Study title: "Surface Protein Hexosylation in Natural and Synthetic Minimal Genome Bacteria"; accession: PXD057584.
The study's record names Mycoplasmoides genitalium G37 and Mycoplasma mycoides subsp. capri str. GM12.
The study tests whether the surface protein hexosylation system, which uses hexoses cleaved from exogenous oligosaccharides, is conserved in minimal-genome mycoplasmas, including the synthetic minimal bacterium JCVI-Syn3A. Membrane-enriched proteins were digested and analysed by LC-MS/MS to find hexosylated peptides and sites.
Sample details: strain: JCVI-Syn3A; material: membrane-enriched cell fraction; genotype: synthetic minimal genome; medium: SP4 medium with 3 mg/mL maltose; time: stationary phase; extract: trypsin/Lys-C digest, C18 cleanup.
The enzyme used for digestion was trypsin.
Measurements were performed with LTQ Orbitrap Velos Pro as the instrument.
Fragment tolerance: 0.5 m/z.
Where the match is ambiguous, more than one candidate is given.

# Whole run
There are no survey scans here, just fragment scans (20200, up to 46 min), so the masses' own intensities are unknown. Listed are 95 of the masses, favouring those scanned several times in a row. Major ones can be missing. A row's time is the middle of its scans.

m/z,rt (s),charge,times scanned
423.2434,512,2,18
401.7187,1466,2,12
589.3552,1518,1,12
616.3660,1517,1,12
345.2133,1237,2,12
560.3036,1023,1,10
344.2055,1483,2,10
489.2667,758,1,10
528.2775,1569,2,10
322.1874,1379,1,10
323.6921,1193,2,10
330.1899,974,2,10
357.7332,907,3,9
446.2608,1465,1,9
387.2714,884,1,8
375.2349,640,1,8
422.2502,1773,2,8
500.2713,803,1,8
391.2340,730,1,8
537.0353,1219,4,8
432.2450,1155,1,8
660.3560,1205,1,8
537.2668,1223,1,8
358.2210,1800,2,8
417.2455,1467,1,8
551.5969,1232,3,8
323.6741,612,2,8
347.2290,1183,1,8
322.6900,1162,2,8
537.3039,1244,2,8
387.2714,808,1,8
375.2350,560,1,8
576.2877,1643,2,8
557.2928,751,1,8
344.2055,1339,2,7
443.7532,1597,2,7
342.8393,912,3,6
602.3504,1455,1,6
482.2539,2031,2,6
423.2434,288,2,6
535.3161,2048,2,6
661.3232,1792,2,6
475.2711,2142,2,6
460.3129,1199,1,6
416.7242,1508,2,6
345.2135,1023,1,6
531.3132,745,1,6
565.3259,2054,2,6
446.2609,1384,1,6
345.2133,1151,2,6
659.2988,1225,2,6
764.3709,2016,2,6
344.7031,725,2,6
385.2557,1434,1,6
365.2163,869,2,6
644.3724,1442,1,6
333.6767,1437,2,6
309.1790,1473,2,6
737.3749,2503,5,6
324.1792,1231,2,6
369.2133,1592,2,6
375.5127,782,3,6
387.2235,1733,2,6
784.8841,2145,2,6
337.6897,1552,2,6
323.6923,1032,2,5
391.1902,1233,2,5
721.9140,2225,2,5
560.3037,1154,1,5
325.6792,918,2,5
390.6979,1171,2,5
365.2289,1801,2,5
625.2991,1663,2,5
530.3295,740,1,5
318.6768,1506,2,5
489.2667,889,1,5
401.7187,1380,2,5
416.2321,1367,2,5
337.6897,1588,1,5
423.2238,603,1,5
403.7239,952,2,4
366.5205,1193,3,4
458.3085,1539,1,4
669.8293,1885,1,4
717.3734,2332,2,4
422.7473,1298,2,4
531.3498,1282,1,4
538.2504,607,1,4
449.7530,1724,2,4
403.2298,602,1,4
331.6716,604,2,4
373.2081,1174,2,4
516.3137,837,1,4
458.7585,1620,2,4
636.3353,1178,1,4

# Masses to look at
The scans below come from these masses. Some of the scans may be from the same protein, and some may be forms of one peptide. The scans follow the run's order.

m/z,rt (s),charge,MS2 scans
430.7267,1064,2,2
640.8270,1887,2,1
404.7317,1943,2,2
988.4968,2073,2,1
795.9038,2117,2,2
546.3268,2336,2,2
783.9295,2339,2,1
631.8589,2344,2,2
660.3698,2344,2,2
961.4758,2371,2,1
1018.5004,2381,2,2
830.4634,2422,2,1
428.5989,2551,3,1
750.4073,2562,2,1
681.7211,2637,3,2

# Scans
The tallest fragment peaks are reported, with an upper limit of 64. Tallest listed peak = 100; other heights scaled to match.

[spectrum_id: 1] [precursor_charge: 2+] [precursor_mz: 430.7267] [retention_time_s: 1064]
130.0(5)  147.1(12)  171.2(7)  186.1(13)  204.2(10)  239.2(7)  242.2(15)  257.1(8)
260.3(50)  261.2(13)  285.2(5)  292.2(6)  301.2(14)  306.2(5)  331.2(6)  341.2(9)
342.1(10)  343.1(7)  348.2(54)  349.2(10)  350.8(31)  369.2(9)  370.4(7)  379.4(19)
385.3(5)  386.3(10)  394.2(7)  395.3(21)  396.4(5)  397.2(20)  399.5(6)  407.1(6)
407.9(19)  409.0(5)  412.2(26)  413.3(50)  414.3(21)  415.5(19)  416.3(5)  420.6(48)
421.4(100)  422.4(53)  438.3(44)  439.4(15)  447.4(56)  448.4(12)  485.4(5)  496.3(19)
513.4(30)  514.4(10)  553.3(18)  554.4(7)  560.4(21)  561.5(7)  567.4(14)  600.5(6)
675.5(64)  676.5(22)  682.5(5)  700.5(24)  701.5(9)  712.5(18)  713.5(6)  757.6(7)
Assigned peaks:
147.1: y1
186.1: b2
261.2: y2
301.2: b3
331.2: y3-NH3
348.2: y3
386.3: a4 or y7-H2O 2+
395.3: y7 2+
397.2: b4-NH3
447.4: y4
448.4: y4 iso1
485.4: a5
496.3: b5-NH3
513.4: b5
514.4: b5 iso1
560.4: y5
561.5: y5 iso1
600.5: b6
675.5: y6
676.5: y6 iso1
Top hit: ANDLVSNK
Posterior probability: 98%

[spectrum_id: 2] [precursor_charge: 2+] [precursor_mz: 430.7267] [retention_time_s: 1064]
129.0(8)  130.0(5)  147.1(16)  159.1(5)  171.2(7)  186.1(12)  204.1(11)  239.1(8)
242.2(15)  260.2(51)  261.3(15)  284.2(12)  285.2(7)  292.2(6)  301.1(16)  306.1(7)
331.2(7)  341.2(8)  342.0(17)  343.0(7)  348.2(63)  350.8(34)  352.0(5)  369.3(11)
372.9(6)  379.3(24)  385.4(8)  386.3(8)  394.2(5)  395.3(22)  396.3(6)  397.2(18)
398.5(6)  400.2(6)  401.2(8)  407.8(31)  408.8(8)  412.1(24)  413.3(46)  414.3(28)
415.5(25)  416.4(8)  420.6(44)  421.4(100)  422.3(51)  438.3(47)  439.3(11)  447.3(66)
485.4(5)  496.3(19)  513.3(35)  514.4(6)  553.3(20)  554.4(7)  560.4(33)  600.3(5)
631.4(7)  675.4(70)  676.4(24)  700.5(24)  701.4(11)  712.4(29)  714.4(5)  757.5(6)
Same precursor as scan 1 and at about the same time. Recurring here: scan 1's b5, b6, y1, y3, y4, y5, y6 and y7 2+.
Assigned peaks:
147.1: y1
186.1: b2
284.2: b3-NH3
301.1: b3
331.2: y3-NH3
348.2: y3
386.3: a4 or y7-H2O 2+
395.3: y7 2+
397.2: b4-NH3
447.3: y4
485.4: a5
496.3: b5-NH3
513.3: b5
514.4: b5 iso1
560.4: y5
600.3: b6
675.4: y6
676.4: y6 iso1
714.4: b7
Top hit: ANDLVSNK
Posterior probability: 99%

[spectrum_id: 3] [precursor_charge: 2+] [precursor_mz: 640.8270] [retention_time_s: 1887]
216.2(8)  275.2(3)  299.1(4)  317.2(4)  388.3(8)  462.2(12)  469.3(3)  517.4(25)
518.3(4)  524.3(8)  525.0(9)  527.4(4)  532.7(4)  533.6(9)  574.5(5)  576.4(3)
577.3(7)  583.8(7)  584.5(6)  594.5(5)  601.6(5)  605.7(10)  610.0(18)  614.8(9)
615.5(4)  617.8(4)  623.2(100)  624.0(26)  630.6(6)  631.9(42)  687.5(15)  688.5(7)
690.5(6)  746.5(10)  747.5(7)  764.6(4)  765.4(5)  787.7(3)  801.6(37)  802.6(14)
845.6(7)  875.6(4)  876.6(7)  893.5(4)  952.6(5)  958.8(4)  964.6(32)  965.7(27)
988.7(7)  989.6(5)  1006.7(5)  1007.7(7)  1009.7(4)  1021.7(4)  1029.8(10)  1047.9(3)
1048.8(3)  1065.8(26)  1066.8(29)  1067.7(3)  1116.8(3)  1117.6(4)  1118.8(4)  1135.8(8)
Assigned peaks:
216.2: b2
275.2: y2
317.2: b3
388.3: y3
462.2: b4-H2O
517.4: y4
518.3: y4 iso1
533.6: y9 2+
576.4: b5-H2O
577.3: b5-NH3
594.5: b5
631.9: parent-H2O 2+
687.5: y6
688.5: y6 iso1
746.5: b7-H2O
764.6: b7
801.6: y7
802.6: y7 iso1
893.5: b8
964.6: y8
988.7: b9-H2O
1006.7: b9
1065.8: y9
1117.6: b10-NH3
Top hit: NTTYNGIEIQK
Posterior probability: 99%

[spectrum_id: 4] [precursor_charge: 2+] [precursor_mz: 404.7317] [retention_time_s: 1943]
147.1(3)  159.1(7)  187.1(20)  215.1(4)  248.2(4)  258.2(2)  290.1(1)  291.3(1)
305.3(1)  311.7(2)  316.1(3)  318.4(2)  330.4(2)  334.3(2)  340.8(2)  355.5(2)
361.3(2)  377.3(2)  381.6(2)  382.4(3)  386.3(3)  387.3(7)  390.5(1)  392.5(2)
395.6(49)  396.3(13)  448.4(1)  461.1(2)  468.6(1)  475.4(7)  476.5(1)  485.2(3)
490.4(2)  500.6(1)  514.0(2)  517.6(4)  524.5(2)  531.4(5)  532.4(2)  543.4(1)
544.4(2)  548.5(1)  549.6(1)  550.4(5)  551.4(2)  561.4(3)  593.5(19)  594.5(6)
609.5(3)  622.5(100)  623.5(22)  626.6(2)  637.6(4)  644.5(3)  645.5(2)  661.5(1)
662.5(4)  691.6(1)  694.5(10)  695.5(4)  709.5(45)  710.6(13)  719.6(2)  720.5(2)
Assigned peaks:
147.1: y1
159.1: a2
187.1: b2
248.2: y2
395.6: parent-H2O 2+
475.4: y4
476.5: y4 iso1
561.4: b5
622.5: y5
623.5: y5 iso1
644.5: b6-H2O
662.5: b6
709.5: y6
710.6: y6 iso1
Top hit: VSFNITK
Posterior probability: 99%

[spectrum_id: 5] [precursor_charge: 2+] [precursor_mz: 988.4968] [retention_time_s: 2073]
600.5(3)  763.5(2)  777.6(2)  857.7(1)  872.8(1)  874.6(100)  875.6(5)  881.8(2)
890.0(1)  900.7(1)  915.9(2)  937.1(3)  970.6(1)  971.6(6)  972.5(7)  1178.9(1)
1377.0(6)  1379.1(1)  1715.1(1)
Assigned peaks:
600.5: y5
763.5: y6
900.7: y7
1377.0: b12
1715.1: b15
Top hit: ITSGVNNLYNHYPQIDK
Posterior probability: 90%

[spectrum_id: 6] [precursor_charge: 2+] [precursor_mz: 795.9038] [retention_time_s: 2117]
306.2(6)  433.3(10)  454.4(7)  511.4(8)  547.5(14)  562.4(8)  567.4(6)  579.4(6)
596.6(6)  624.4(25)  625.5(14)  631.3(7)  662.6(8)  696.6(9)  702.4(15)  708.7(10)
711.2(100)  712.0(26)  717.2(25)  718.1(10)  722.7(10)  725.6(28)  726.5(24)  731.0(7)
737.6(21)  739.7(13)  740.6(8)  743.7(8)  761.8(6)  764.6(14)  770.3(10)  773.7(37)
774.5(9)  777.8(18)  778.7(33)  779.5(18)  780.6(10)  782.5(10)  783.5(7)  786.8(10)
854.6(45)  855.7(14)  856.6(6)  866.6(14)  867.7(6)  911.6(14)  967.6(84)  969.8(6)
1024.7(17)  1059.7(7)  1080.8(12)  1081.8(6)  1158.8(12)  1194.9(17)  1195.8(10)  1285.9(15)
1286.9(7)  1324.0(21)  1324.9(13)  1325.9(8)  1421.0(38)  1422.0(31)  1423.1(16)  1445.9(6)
Assigned peaks:
511.4: b4
562.4: y5
596.6: a5
624.4: b5
662.6: y11 2+
711.2: y12 2+
725.6: y6
737.6: b6
854.6: y7
855.7: y7 iso1
866.6: b7
867.7: b7 iso1
967.6: y8
1080.8: y9
1081.8: y9 iso1
1158.8: b9
1194.9: y10
1195.8: y10 iso1
1421.0: y12
1422.0: y12 iso1
Top hit: [Carbamidomethyl]-IPENLIEYEGQTK
Posterior probability: 90%

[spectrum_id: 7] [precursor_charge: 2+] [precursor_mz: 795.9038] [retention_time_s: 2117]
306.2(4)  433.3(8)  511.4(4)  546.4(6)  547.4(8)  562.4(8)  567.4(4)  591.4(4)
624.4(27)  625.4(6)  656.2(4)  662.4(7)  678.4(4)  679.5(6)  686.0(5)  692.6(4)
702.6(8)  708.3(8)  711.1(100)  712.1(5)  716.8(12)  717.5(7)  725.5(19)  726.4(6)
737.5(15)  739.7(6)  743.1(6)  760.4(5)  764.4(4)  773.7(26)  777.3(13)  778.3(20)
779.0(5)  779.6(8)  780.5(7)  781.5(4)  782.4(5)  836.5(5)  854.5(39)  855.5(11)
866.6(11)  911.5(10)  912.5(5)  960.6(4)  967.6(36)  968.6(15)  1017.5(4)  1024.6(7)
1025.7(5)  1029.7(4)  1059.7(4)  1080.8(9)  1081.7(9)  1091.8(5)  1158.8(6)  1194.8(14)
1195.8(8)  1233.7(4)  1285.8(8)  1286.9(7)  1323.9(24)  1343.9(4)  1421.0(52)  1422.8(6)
The same precursor as scan 6 and at about the same time. Shared peaks include that scan's y5, y6, y7, y8, y9, y10, y12 and y12 2+.
Assigned peaks:
433.3: y4
511.4: b4
562.4: y5
624.4: b5
625.4: b5 iso1
711.1: y12 2+
725.5: y6
726.4: y6 iso1
737.5: b6
836.5: y7-H2O
854.5: y7
855.5: y7 iso1
866.6: b7
967.6: y8
968.6: y8 iso1
1029.7: b8
1080.8: y9
1158.8: b9
1194.8: y10
1195.8: y10 iso1
1323.9: y11
1343.9: b11
1421.0: y12
Top hit: [Carbamidomethyl]-IPENLIEYEGQTK
Posterior probability: 90%

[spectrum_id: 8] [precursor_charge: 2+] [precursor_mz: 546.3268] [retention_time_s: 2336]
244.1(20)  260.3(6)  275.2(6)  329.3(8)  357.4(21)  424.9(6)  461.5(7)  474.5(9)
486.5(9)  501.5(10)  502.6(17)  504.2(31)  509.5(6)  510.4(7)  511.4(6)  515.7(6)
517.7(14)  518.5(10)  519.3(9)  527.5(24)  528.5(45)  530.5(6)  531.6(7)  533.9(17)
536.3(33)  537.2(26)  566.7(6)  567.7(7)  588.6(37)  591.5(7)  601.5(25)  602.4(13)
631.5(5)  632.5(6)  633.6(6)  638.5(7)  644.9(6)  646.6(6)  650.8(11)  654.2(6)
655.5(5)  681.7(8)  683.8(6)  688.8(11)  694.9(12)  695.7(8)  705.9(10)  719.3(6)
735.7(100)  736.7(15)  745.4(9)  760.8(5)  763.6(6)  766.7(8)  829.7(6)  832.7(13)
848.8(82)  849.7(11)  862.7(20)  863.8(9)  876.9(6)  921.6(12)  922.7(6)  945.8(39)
Assigned peaks:
244.1: b3
260.3: y2
329.3: a4
357.4: b4
424.9: y7 2+
474.5: y8 2+
486.5: b5-H2O
501.5: y4
504.2: b5
588.6: y5
591.5: b6
735.7: y6
736.7: y6 iso1
832.7: b8
848.8: y7
849.7: y7 iso1
945.8: b9
Top hit: SGVIFSQIIK
Posterior probability: 99%

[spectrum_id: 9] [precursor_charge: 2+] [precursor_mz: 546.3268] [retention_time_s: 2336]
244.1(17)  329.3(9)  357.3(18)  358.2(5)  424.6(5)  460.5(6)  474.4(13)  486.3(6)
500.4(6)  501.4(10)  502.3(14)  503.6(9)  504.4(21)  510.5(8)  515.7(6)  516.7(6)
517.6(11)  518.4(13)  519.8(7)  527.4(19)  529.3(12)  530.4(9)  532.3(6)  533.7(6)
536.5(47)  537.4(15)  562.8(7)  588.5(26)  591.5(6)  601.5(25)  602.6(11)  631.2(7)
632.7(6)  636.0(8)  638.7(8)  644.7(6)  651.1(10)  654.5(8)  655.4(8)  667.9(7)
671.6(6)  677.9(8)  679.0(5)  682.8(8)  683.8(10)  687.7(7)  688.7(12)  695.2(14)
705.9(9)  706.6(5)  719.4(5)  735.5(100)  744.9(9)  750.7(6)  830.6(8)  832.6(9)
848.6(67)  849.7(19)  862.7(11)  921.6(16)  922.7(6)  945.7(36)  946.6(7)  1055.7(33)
The same precursor as scan 8 and at about the same time. Recurring here: scan 8's b6, b8, b9, y4, y5, y6, y7 and y8 2+.
Assigned peaks:
244.1: b3
329.3: a4
357.3: b4
358.2: b4 iso1
474.4: y8 2+
486.3: b5-H2O
501.4: y4
504.4: b5
588.5: y5
591.5: b6
719.4: b7
735.5: y6
832.6: b8
848.6: y7
849.7: y7 iso1
945.7: b9
946.6: b9 iso1
Top hit: SGVIFSQIIK
Posterior probability: 99%

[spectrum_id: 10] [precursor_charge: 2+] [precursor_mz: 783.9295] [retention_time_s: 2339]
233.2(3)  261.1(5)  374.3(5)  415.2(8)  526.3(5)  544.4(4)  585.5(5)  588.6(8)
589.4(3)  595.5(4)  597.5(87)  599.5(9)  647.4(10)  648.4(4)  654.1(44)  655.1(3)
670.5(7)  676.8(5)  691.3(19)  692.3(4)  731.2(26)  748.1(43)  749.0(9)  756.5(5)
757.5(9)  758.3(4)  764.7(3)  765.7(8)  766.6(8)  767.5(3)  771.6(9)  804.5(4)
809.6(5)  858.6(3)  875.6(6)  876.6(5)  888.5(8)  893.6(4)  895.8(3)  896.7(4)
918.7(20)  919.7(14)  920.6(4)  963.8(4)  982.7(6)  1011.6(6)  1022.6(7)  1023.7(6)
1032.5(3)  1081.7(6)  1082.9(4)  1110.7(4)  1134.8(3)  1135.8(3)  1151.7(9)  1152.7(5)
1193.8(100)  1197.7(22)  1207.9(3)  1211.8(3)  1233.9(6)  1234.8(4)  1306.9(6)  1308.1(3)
Assigned peaks:
233.2: a2
261.1: b2
374.3: b3
415.2: y4-NH3
585.5: b5
595.5: y5
597.5: y11 2+
654.1: y12 2+
1193.8: y11
Top hit: FLLPNSSNVYLTAK
Posterior probability: 35%

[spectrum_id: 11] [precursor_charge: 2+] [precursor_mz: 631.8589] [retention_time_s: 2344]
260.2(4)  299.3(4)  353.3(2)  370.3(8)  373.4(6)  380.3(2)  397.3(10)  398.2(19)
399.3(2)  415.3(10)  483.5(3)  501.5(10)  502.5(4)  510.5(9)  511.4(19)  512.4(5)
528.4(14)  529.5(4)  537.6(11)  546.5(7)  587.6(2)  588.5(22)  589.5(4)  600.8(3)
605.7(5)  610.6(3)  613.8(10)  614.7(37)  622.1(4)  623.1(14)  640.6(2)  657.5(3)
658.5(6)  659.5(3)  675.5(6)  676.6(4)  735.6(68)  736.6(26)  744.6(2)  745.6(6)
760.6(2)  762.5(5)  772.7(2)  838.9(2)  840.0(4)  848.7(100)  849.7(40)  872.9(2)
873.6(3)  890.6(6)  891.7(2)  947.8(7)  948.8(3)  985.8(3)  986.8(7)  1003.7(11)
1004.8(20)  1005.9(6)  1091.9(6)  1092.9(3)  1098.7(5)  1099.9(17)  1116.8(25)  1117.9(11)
Against scan 8, the neutral mass is about 171.06 Da heavier. Shared peaks include that scan's y2, y4, y5, y6 and y7. Shifted by that mass: that scan's b3 to 415.3 (b5 here), b4 to 528.4 (b6 here), b5 to 675.5 (b7 here), b6 to 762.5 (b8 here), b8 to 1003.7 (b10 here).
Assigned peaks:
260.2: y2
299.3: b4-NH3
373.4: y3
397.3: b5-H2O
398.2: b5-NH3
399.3: b5-NH3 iso1
415.3: b5
483.5: y4-H2O
501.5: y4
502.5: y4 iso1
510.5: b6-H2O
511.4: b6-NH3
512.4: b6-NH3 iso1
528.4: b6
529.5: b6 iso1
537.6: y10-H2O 2+
546.5: y10 2+
588.5: y5
589.5: y5 iso1
623.1: parent-H2O 2+
657.5: b7-H2O
658.5: b7-NH3
659.5: b7-NH3 iso1
675.5: b7
735.6: y6
736.6: y6 iso1
745.6: b8-NH3
762.5: b8
848.7: y7
849.7: y7 iso1
873.6: b9-NH3
890.6: b9
891.7: b9 iso1
947.8: y8
948.8: y8 iso1
986.8: y9-H2O
1003.7: b10
1004.8: y9
1005.9: y9 iso1
1091.9: y10
1092.9: y10 iso1
1098.7: b11-H2O
1116.8: b11
1117.9: b11 iso1
Top hit: GNSGVIFSQIIK
Posterior probability: 99%

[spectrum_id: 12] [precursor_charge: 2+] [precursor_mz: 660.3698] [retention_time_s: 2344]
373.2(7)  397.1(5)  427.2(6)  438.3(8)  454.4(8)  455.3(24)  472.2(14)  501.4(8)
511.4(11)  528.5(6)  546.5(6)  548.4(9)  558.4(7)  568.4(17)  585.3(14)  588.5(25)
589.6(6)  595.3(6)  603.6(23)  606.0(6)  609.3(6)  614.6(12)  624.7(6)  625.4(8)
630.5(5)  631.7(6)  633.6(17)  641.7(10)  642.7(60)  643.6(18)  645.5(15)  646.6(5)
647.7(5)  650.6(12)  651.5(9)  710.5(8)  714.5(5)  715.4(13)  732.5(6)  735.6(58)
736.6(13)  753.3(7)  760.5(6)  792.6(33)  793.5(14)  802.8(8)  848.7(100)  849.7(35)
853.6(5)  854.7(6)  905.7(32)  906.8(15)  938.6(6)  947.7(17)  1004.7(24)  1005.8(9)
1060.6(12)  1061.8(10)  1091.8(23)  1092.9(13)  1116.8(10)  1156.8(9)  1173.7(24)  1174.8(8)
Compared with scan 11, this peptide measures about 57.02 Da heavier. Recurring here: scan 11's y4, y5, y6, y7, y8, y9, y10 and y10 2+. Moved by the same mass: scan 11's b5 to 472.2, b6 to 585.3, b7 to 732.5, b10 to 1060.6, b11 to 1173.7.
Assigned peaks:
373.2: b4
454.4: b5-H2O
455.3: b5-NH3
472.2: b5
501.4: y4
546.5: y10 2+
568.4: b6-NH3
585.3: b6
588.5: y5
589.6: y5 iso1
603.6: y11 2+
714.5: b7-H2O
715.4: b7-NH3
732.5: b7
735.6: y6
736.6: y6 iso1
848.7: y7
849.7: y7 iso1
947.7: y8
1004.7: y9
1005.8: y9 iso1
1060.6: b10
1091.8: y10
1092.9: y10 iso1
1156.8: b11-NH3
1173.7: b11
1174.8: b11 iso1
Top hit: [Carbamidomethyl]-GNSGVIFSQIIK
Posterior probability: 55%

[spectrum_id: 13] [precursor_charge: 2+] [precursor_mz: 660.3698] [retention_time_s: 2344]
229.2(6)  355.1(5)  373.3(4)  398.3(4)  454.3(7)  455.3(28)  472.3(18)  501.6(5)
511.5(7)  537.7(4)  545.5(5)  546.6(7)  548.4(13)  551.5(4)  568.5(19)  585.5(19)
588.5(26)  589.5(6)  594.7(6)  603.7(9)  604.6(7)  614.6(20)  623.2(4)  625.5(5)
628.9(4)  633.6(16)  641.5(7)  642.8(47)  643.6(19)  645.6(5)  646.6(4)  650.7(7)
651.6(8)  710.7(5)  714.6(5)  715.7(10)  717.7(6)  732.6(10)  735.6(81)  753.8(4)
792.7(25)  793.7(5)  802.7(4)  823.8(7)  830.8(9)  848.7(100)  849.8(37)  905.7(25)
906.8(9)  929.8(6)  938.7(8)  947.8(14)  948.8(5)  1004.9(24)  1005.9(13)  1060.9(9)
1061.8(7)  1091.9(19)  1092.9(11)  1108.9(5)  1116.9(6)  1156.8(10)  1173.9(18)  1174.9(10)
Compared with scan 11, this peptide measures about 57.02 Da heavier. The peaks in common include that scan's y4, y5, y6, y7, y8, y9, y10 and y10 2+. Shifted by that mass: that scan's b5 to 472.3, b6 to 585.5, b7 to 732.6, b10 to 1060.9, b11 to 1173.9.
Assigned peaks:
229.2: b2
373.3: b4
454.3: b5-H2O
455.3: b5-NH3
472.3: b5
501.6: y4
546.6: y10 2+
568.5: b6-NH3
585.5: b6
588.5: y5
589.5: y5 iso1
603.7: y11 2+
651.6: parent-H2O 2+
714.6: b7-H2O
717.7: y6-H2O
732.6: b7
735.6: y6
802.7: b8-NH3
830.8: y7-H2O
848.7: y7
849.8: y7 iso1
929.8: y8-H2O
947.8: y8
948.8: y8 iso1
1004.9: y9
1005.9: y9 iso1
1060.9: b10
1061.8: b10 iso1
1091.9: y10
1092.9: y10 iso1
1156.8: b11-NH3
1173.9: b11
1174.9: b11 iso1
Top hit: [Carbamidomethyl]-GNSGVIFSQIIK
Posterior probability: 70%

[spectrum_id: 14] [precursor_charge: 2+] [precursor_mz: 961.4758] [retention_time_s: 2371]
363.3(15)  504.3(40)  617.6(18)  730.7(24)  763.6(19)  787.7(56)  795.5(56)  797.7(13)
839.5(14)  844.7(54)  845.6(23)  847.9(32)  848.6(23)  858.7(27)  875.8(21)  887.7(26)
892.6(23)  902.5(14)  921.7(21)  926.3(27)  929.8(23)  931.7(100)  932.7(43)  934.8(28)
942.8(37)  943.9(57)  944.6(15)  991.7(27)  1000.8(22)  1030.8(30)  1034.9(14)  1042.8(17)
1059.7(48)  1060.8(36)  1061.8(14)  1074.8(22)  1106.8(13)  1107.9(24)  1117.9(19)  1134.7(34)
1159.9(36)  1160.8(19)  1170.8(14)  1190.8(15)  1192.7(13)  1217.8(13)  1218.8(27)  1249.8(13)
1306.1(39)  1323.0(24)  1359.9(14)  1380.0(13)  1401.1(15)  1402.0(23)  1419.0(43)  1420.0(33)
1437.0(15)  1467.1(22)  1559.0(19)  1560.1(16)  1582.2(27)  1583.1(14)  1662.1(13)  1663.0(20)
Assigned peaks:
504.3: y4
617.6: y5
730.7: y6
763.6: b7
844.7: y7
845.6: y7 iso1
875.8: b8-NH3
892.6: b8
931.7: y8
932.7: y8 iso1
991.7: b9
1030.8: y9
1159.9: y10
1160.8: y10 iso1
1192.7: b11
1306.1: b12
1323.0: y11
1380.0: y12
1401.1: b13-H2O
1402.0: b13-NH3
1419.0: b13
1420.0: b13 iso1
1467.1: y13
1582.2: y14
1583.1: y14 iso1
1662.1: b15
Top hit: NIIDSGYEVSNLINENK
Posterior probability: 99%

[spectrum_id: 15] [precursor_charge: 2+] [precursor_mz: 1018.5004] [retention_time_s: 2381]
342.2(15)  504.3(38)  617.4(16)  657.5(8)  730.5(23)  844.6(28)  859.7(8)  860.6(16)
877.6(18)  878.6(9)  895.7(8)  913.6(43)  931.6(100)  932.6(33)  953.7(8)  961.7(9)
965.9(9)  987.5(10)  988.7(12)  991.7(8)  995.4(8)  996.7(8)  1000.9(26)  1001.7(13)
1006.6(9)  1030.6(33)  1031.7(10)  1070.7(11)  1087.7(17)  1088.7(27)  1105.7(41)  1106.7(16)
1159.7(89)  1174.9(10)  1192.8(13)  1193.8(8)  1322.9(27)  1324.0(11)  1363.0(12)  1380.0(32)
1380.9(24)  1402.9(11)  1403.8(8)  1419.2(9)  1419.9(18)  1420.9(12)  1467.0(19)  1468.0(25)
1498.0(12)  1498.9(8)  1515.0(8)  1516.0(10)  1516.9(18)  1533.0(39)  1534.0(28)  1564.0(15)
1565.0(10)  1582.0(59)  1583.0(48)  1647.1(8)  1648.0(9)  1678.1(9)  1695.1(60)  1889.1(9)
Compared with scan 14, the neutral mass is about 114.05 Da heavier. Recurring here: that scan's y7, y8, y9, y10, y11, y12, y13 and y14. Shifted by that mass: that scan's b7 to 877.6 (b8 here), b8 to 1006.6 (b9 here), b9 to 1105.7 (b10 here), b12 to 1419.9 (b13 here), b13 to 1533.0 (b14 here).
Assigned peaks:
342.2: b3
504.3: y4
617.4: y5
657.5: b6
730.5: y6
844.6: y7
859.7: b8-H2O
860.6: b8-NH3
877.6: b8
878.6: b8 iso1
895.7: y16-H2O 2+
913.6: y8-H2O
931.6: y8
932.6: y8 iso1
961.7: y17 2+
988.7: b9-H2O
1006.6: b9
1030.6: y9
1031.7: y9 iso1
1087.7: b10-H2O
1088.7: b10-NH3
1105.7: b10
1106.7: b10 iso1
1159.7: y10
1174.9: b11-H2O
1192.8: b11
1193.8: b11 iso1
1322.9: y11
1324.0: y11 iso1
1380.0: y12
1380.9: y12 iso1
1402.9: b13-NH3
1403.8: b13-NH3 iso1
1419.9: b13
1420.9: b13 iso1
1467.0: y13
1515.0: b14-H2O
1516.0: b14-NH3
1533.0: b14
1534.0: b14 iso1
1564.0: y14-H2O
1565.0: y14-H2O iso1
1582.0: y14
1583.0: y14 iso1
1647.1: b15
1648.0: b15 iso1
1695.1: y15
Top hit: NNIIDSGYEVSNLINENK
Posterior probability: 99%

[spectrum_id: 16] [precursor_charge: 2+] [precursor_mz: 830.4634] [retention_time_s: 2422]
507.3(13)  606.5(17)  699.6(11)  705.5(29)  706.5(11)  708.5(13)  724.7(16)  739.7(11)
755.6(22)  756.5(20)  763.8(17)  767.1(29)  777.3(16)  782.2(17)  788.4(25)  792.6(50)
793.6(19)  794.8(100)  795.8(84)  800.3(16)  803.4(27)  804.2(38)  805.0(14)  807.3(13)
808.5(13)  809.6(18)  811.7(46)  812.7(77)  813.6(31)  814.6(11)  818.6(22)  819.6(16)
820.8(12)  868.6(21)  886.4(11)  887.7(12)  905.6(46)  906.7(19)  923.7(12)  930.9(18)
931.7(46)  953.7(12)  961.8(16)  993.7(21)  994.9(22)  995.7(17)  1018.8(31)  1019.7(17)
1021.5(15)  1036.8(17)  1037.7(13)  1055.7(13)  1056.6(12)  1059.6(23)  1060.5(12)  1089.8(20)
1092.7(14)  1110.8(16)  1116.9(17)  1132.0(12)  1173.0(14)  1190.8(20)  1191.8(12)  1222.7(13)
Assigned peaks:
507.3: y4
606.5: y5
705.5: y6
706.5: y6 iso1
755.6: b7
792.6: y7
793.6: y7 iso1
868.6: b8
905.6: y8
906.7: y8 iso1
1018.8: y9
1019.7: y9 iso1
1036.8: b10-H2O
1089.8: y10
1190.8: y11
1191.8: y11 iso1
Top hit: LINETAIISVVSSE[Carbamidomethyl]K
Posterior probability: 70%

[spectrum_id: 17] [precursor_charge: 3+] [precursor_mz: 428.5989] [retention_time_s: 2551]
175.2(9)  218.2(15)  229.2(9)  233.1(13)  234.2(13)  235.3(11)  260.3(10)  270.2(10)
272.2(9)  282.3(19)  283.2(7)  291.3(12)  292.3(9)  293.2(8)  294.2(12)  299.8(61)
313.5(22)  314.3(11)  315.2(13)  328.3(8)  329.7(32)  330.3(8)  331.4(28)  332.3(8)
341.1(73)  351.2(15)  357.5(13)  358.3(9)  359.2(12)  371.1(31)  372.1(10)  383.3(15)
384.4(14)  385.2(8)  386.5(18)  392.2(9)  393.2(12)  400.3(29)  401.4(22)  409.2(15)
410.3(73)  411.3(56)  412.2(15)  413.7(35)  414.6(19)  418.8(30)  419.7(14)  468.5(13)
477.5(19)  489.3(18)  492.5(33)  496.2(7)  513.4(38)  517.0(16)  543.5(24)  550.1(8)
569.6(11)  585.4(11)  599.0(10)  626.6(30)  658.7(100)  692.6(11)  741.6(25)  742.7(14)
Assigned peaks:
260.3: y2
270.2: b2
329.7: y6 2+
331.4: y3
386.5: y7 2+
477.5: b8 2+
543.5: y5
569.6: b10 2+
626.6: b5
658.7: y6
741.6: b6
742.7: b6 iso1
Top hit: RIGWLDLVALK
Posterior probability: 99%

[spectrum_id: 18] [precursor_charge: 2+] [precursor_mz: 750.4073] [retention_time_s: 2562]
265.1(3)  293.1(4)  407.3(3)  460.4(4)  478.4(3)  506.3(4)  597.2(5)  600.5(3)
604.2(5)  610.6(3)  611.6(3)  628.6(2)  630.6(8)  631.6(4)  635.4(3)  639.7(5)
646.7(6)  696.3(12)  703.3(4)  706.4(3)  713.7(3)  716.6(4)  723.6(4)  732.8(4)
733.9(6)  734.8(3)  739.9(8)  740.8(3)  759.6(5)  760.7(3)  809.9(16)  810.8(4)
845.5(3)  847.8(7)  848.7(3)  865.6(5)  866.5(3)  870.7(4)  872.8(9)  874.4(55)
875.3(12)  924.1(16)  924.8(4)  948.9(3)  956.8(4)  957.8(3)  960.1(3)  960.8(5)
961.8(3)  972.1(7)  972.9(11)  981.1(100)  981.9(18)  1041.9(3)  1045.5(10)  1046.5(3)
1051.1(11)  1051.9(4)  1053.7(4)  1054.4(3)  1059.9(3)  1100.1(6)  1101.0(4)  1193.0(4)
Assigned peaks:
460.4: y4
600.5: a6
610.6: b6-H2O
628.6: b6
630.6: y6
723.6: b7-H2O
759.6: y7
870.7: b8
872.8: y8
Top hit: ESAIQVLEGLDAVR
Posterior probability: 30%

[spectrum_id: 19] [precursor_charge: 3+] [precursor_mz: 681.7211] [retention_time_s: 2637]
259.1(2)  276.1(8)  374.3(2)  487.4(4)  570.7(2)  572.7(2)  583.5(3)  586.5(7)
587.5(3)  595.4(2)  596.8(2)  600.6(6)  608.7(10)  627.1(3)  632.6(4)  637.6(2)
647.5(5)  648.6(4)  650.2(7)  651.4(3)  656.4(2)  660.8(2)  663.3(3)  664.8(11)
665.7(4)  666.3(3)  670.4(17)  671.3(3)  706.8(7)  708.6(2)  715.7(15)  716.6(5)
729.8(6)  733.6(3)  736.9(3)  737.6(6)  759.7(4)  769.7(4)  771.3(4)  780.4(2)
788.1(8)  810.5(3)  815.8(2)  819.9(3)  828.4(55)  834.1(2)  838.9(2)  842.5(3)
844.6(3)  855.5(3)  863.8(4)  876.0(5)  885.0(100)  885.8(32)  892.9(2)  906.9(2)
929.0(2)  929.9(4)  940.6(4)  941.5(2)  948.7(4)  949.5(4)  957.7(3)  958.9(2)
Assigned peaks:
276.1: b2
374.3: y3
487.4: y4
586.5: y5
587.5: y5 iso1
608.7: b10 2+
664.8: b11 2+
715.7: y6
716.6: y6 iso1
828.4: y7 or y14 2+
844.6: b7
885.0: y15 2+
957.7: y8
958.9: y8 iso1
Top hit: FQINELVNKELEVLNLK
Posterior probability: 99%

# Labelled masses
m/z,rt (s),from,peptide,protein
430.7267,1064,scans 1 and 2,ANDLVSNK,rimP
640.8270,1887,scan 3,NTTYNGIEIQK,DAK2 domain fusion YloV family protein (A0AAE2JSV3)
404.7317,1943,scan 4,VSFNITK,DAK2 domain fusion YloV family protein (A0AAE2JSV3)
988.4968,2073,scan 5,ITSGVNNLYNHYPQIDK,DAK2 domain fusion YloV family protein (A0AAE2JSV3)
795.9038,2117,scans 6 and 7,[Carbamidomethyl]-IPENLIEYEGQTK,parE
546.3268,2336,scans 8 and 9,SGVIFSQIIK,DAK2 domain fusion YloV family protein (A0AAE2JSV3)
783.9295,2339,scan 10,FLLPNSSNVYLTAK (only a guess),"DAK2 domain fusion YloV family protein (A0AAE2JSV3), if the peptide is right"
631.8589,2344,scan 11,GNSGVIFSQIIK,DAK2 domain fusion YloV family protein (A0AAE2JSV3)
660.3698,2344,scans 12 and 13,[Carbamidomethyl]-GNSGVIFSQIIK (uncertain),"DAK2 domain fusion YloV family protein (A0AAE2JSV3), if the peptide is right"
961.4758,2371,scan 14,NIIDSGYEVSNLINENK,purA
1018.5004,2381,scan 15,NNIIDSGYEVSNLINENK,purA
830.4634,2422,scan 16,LINETAIISVVSSE[Carbamidomethyl]K (uncertain),"DAK2 domain fusion YloV family protein (A0AAE2JSV3), if the peptide is right"
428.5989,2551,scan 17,RIGWLDLVALK,purA
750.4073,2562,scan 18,ESAIQVLEGLDAVR (only a guess),"parE, if the peptide is right"
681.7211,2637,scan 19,FQINELVNKELEVLNLK,rimP

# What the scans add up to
- Scans 1, 2 and 19: 2 peptides of Ribosome maturation factor RimP (rimP, Q6MTP6, Mycoplasma mycoides). These scans cover residues 9-25 and 62-69 of its 164 residues.
- Scans 3, 4, 5, 8, 9 and 11: 5 peptides of DAK2 domain fusion YloV family protein (TS59_0528, A0AAE2JSV3, Mycoplasma mycoides). These scans cover residues 11-27, 78-89, 445-451 and 455-465 of its 547 residues. Scans 10, 12, 13 and 16 may belong here too.
- Scans 14, 15 and 17: 3 peptides of Adenylosuccinate synthetase (purA, Q6MSC7, Mycoplasma mycoides). These scans cover residues 201-218 and 308-318 of its 432 residues.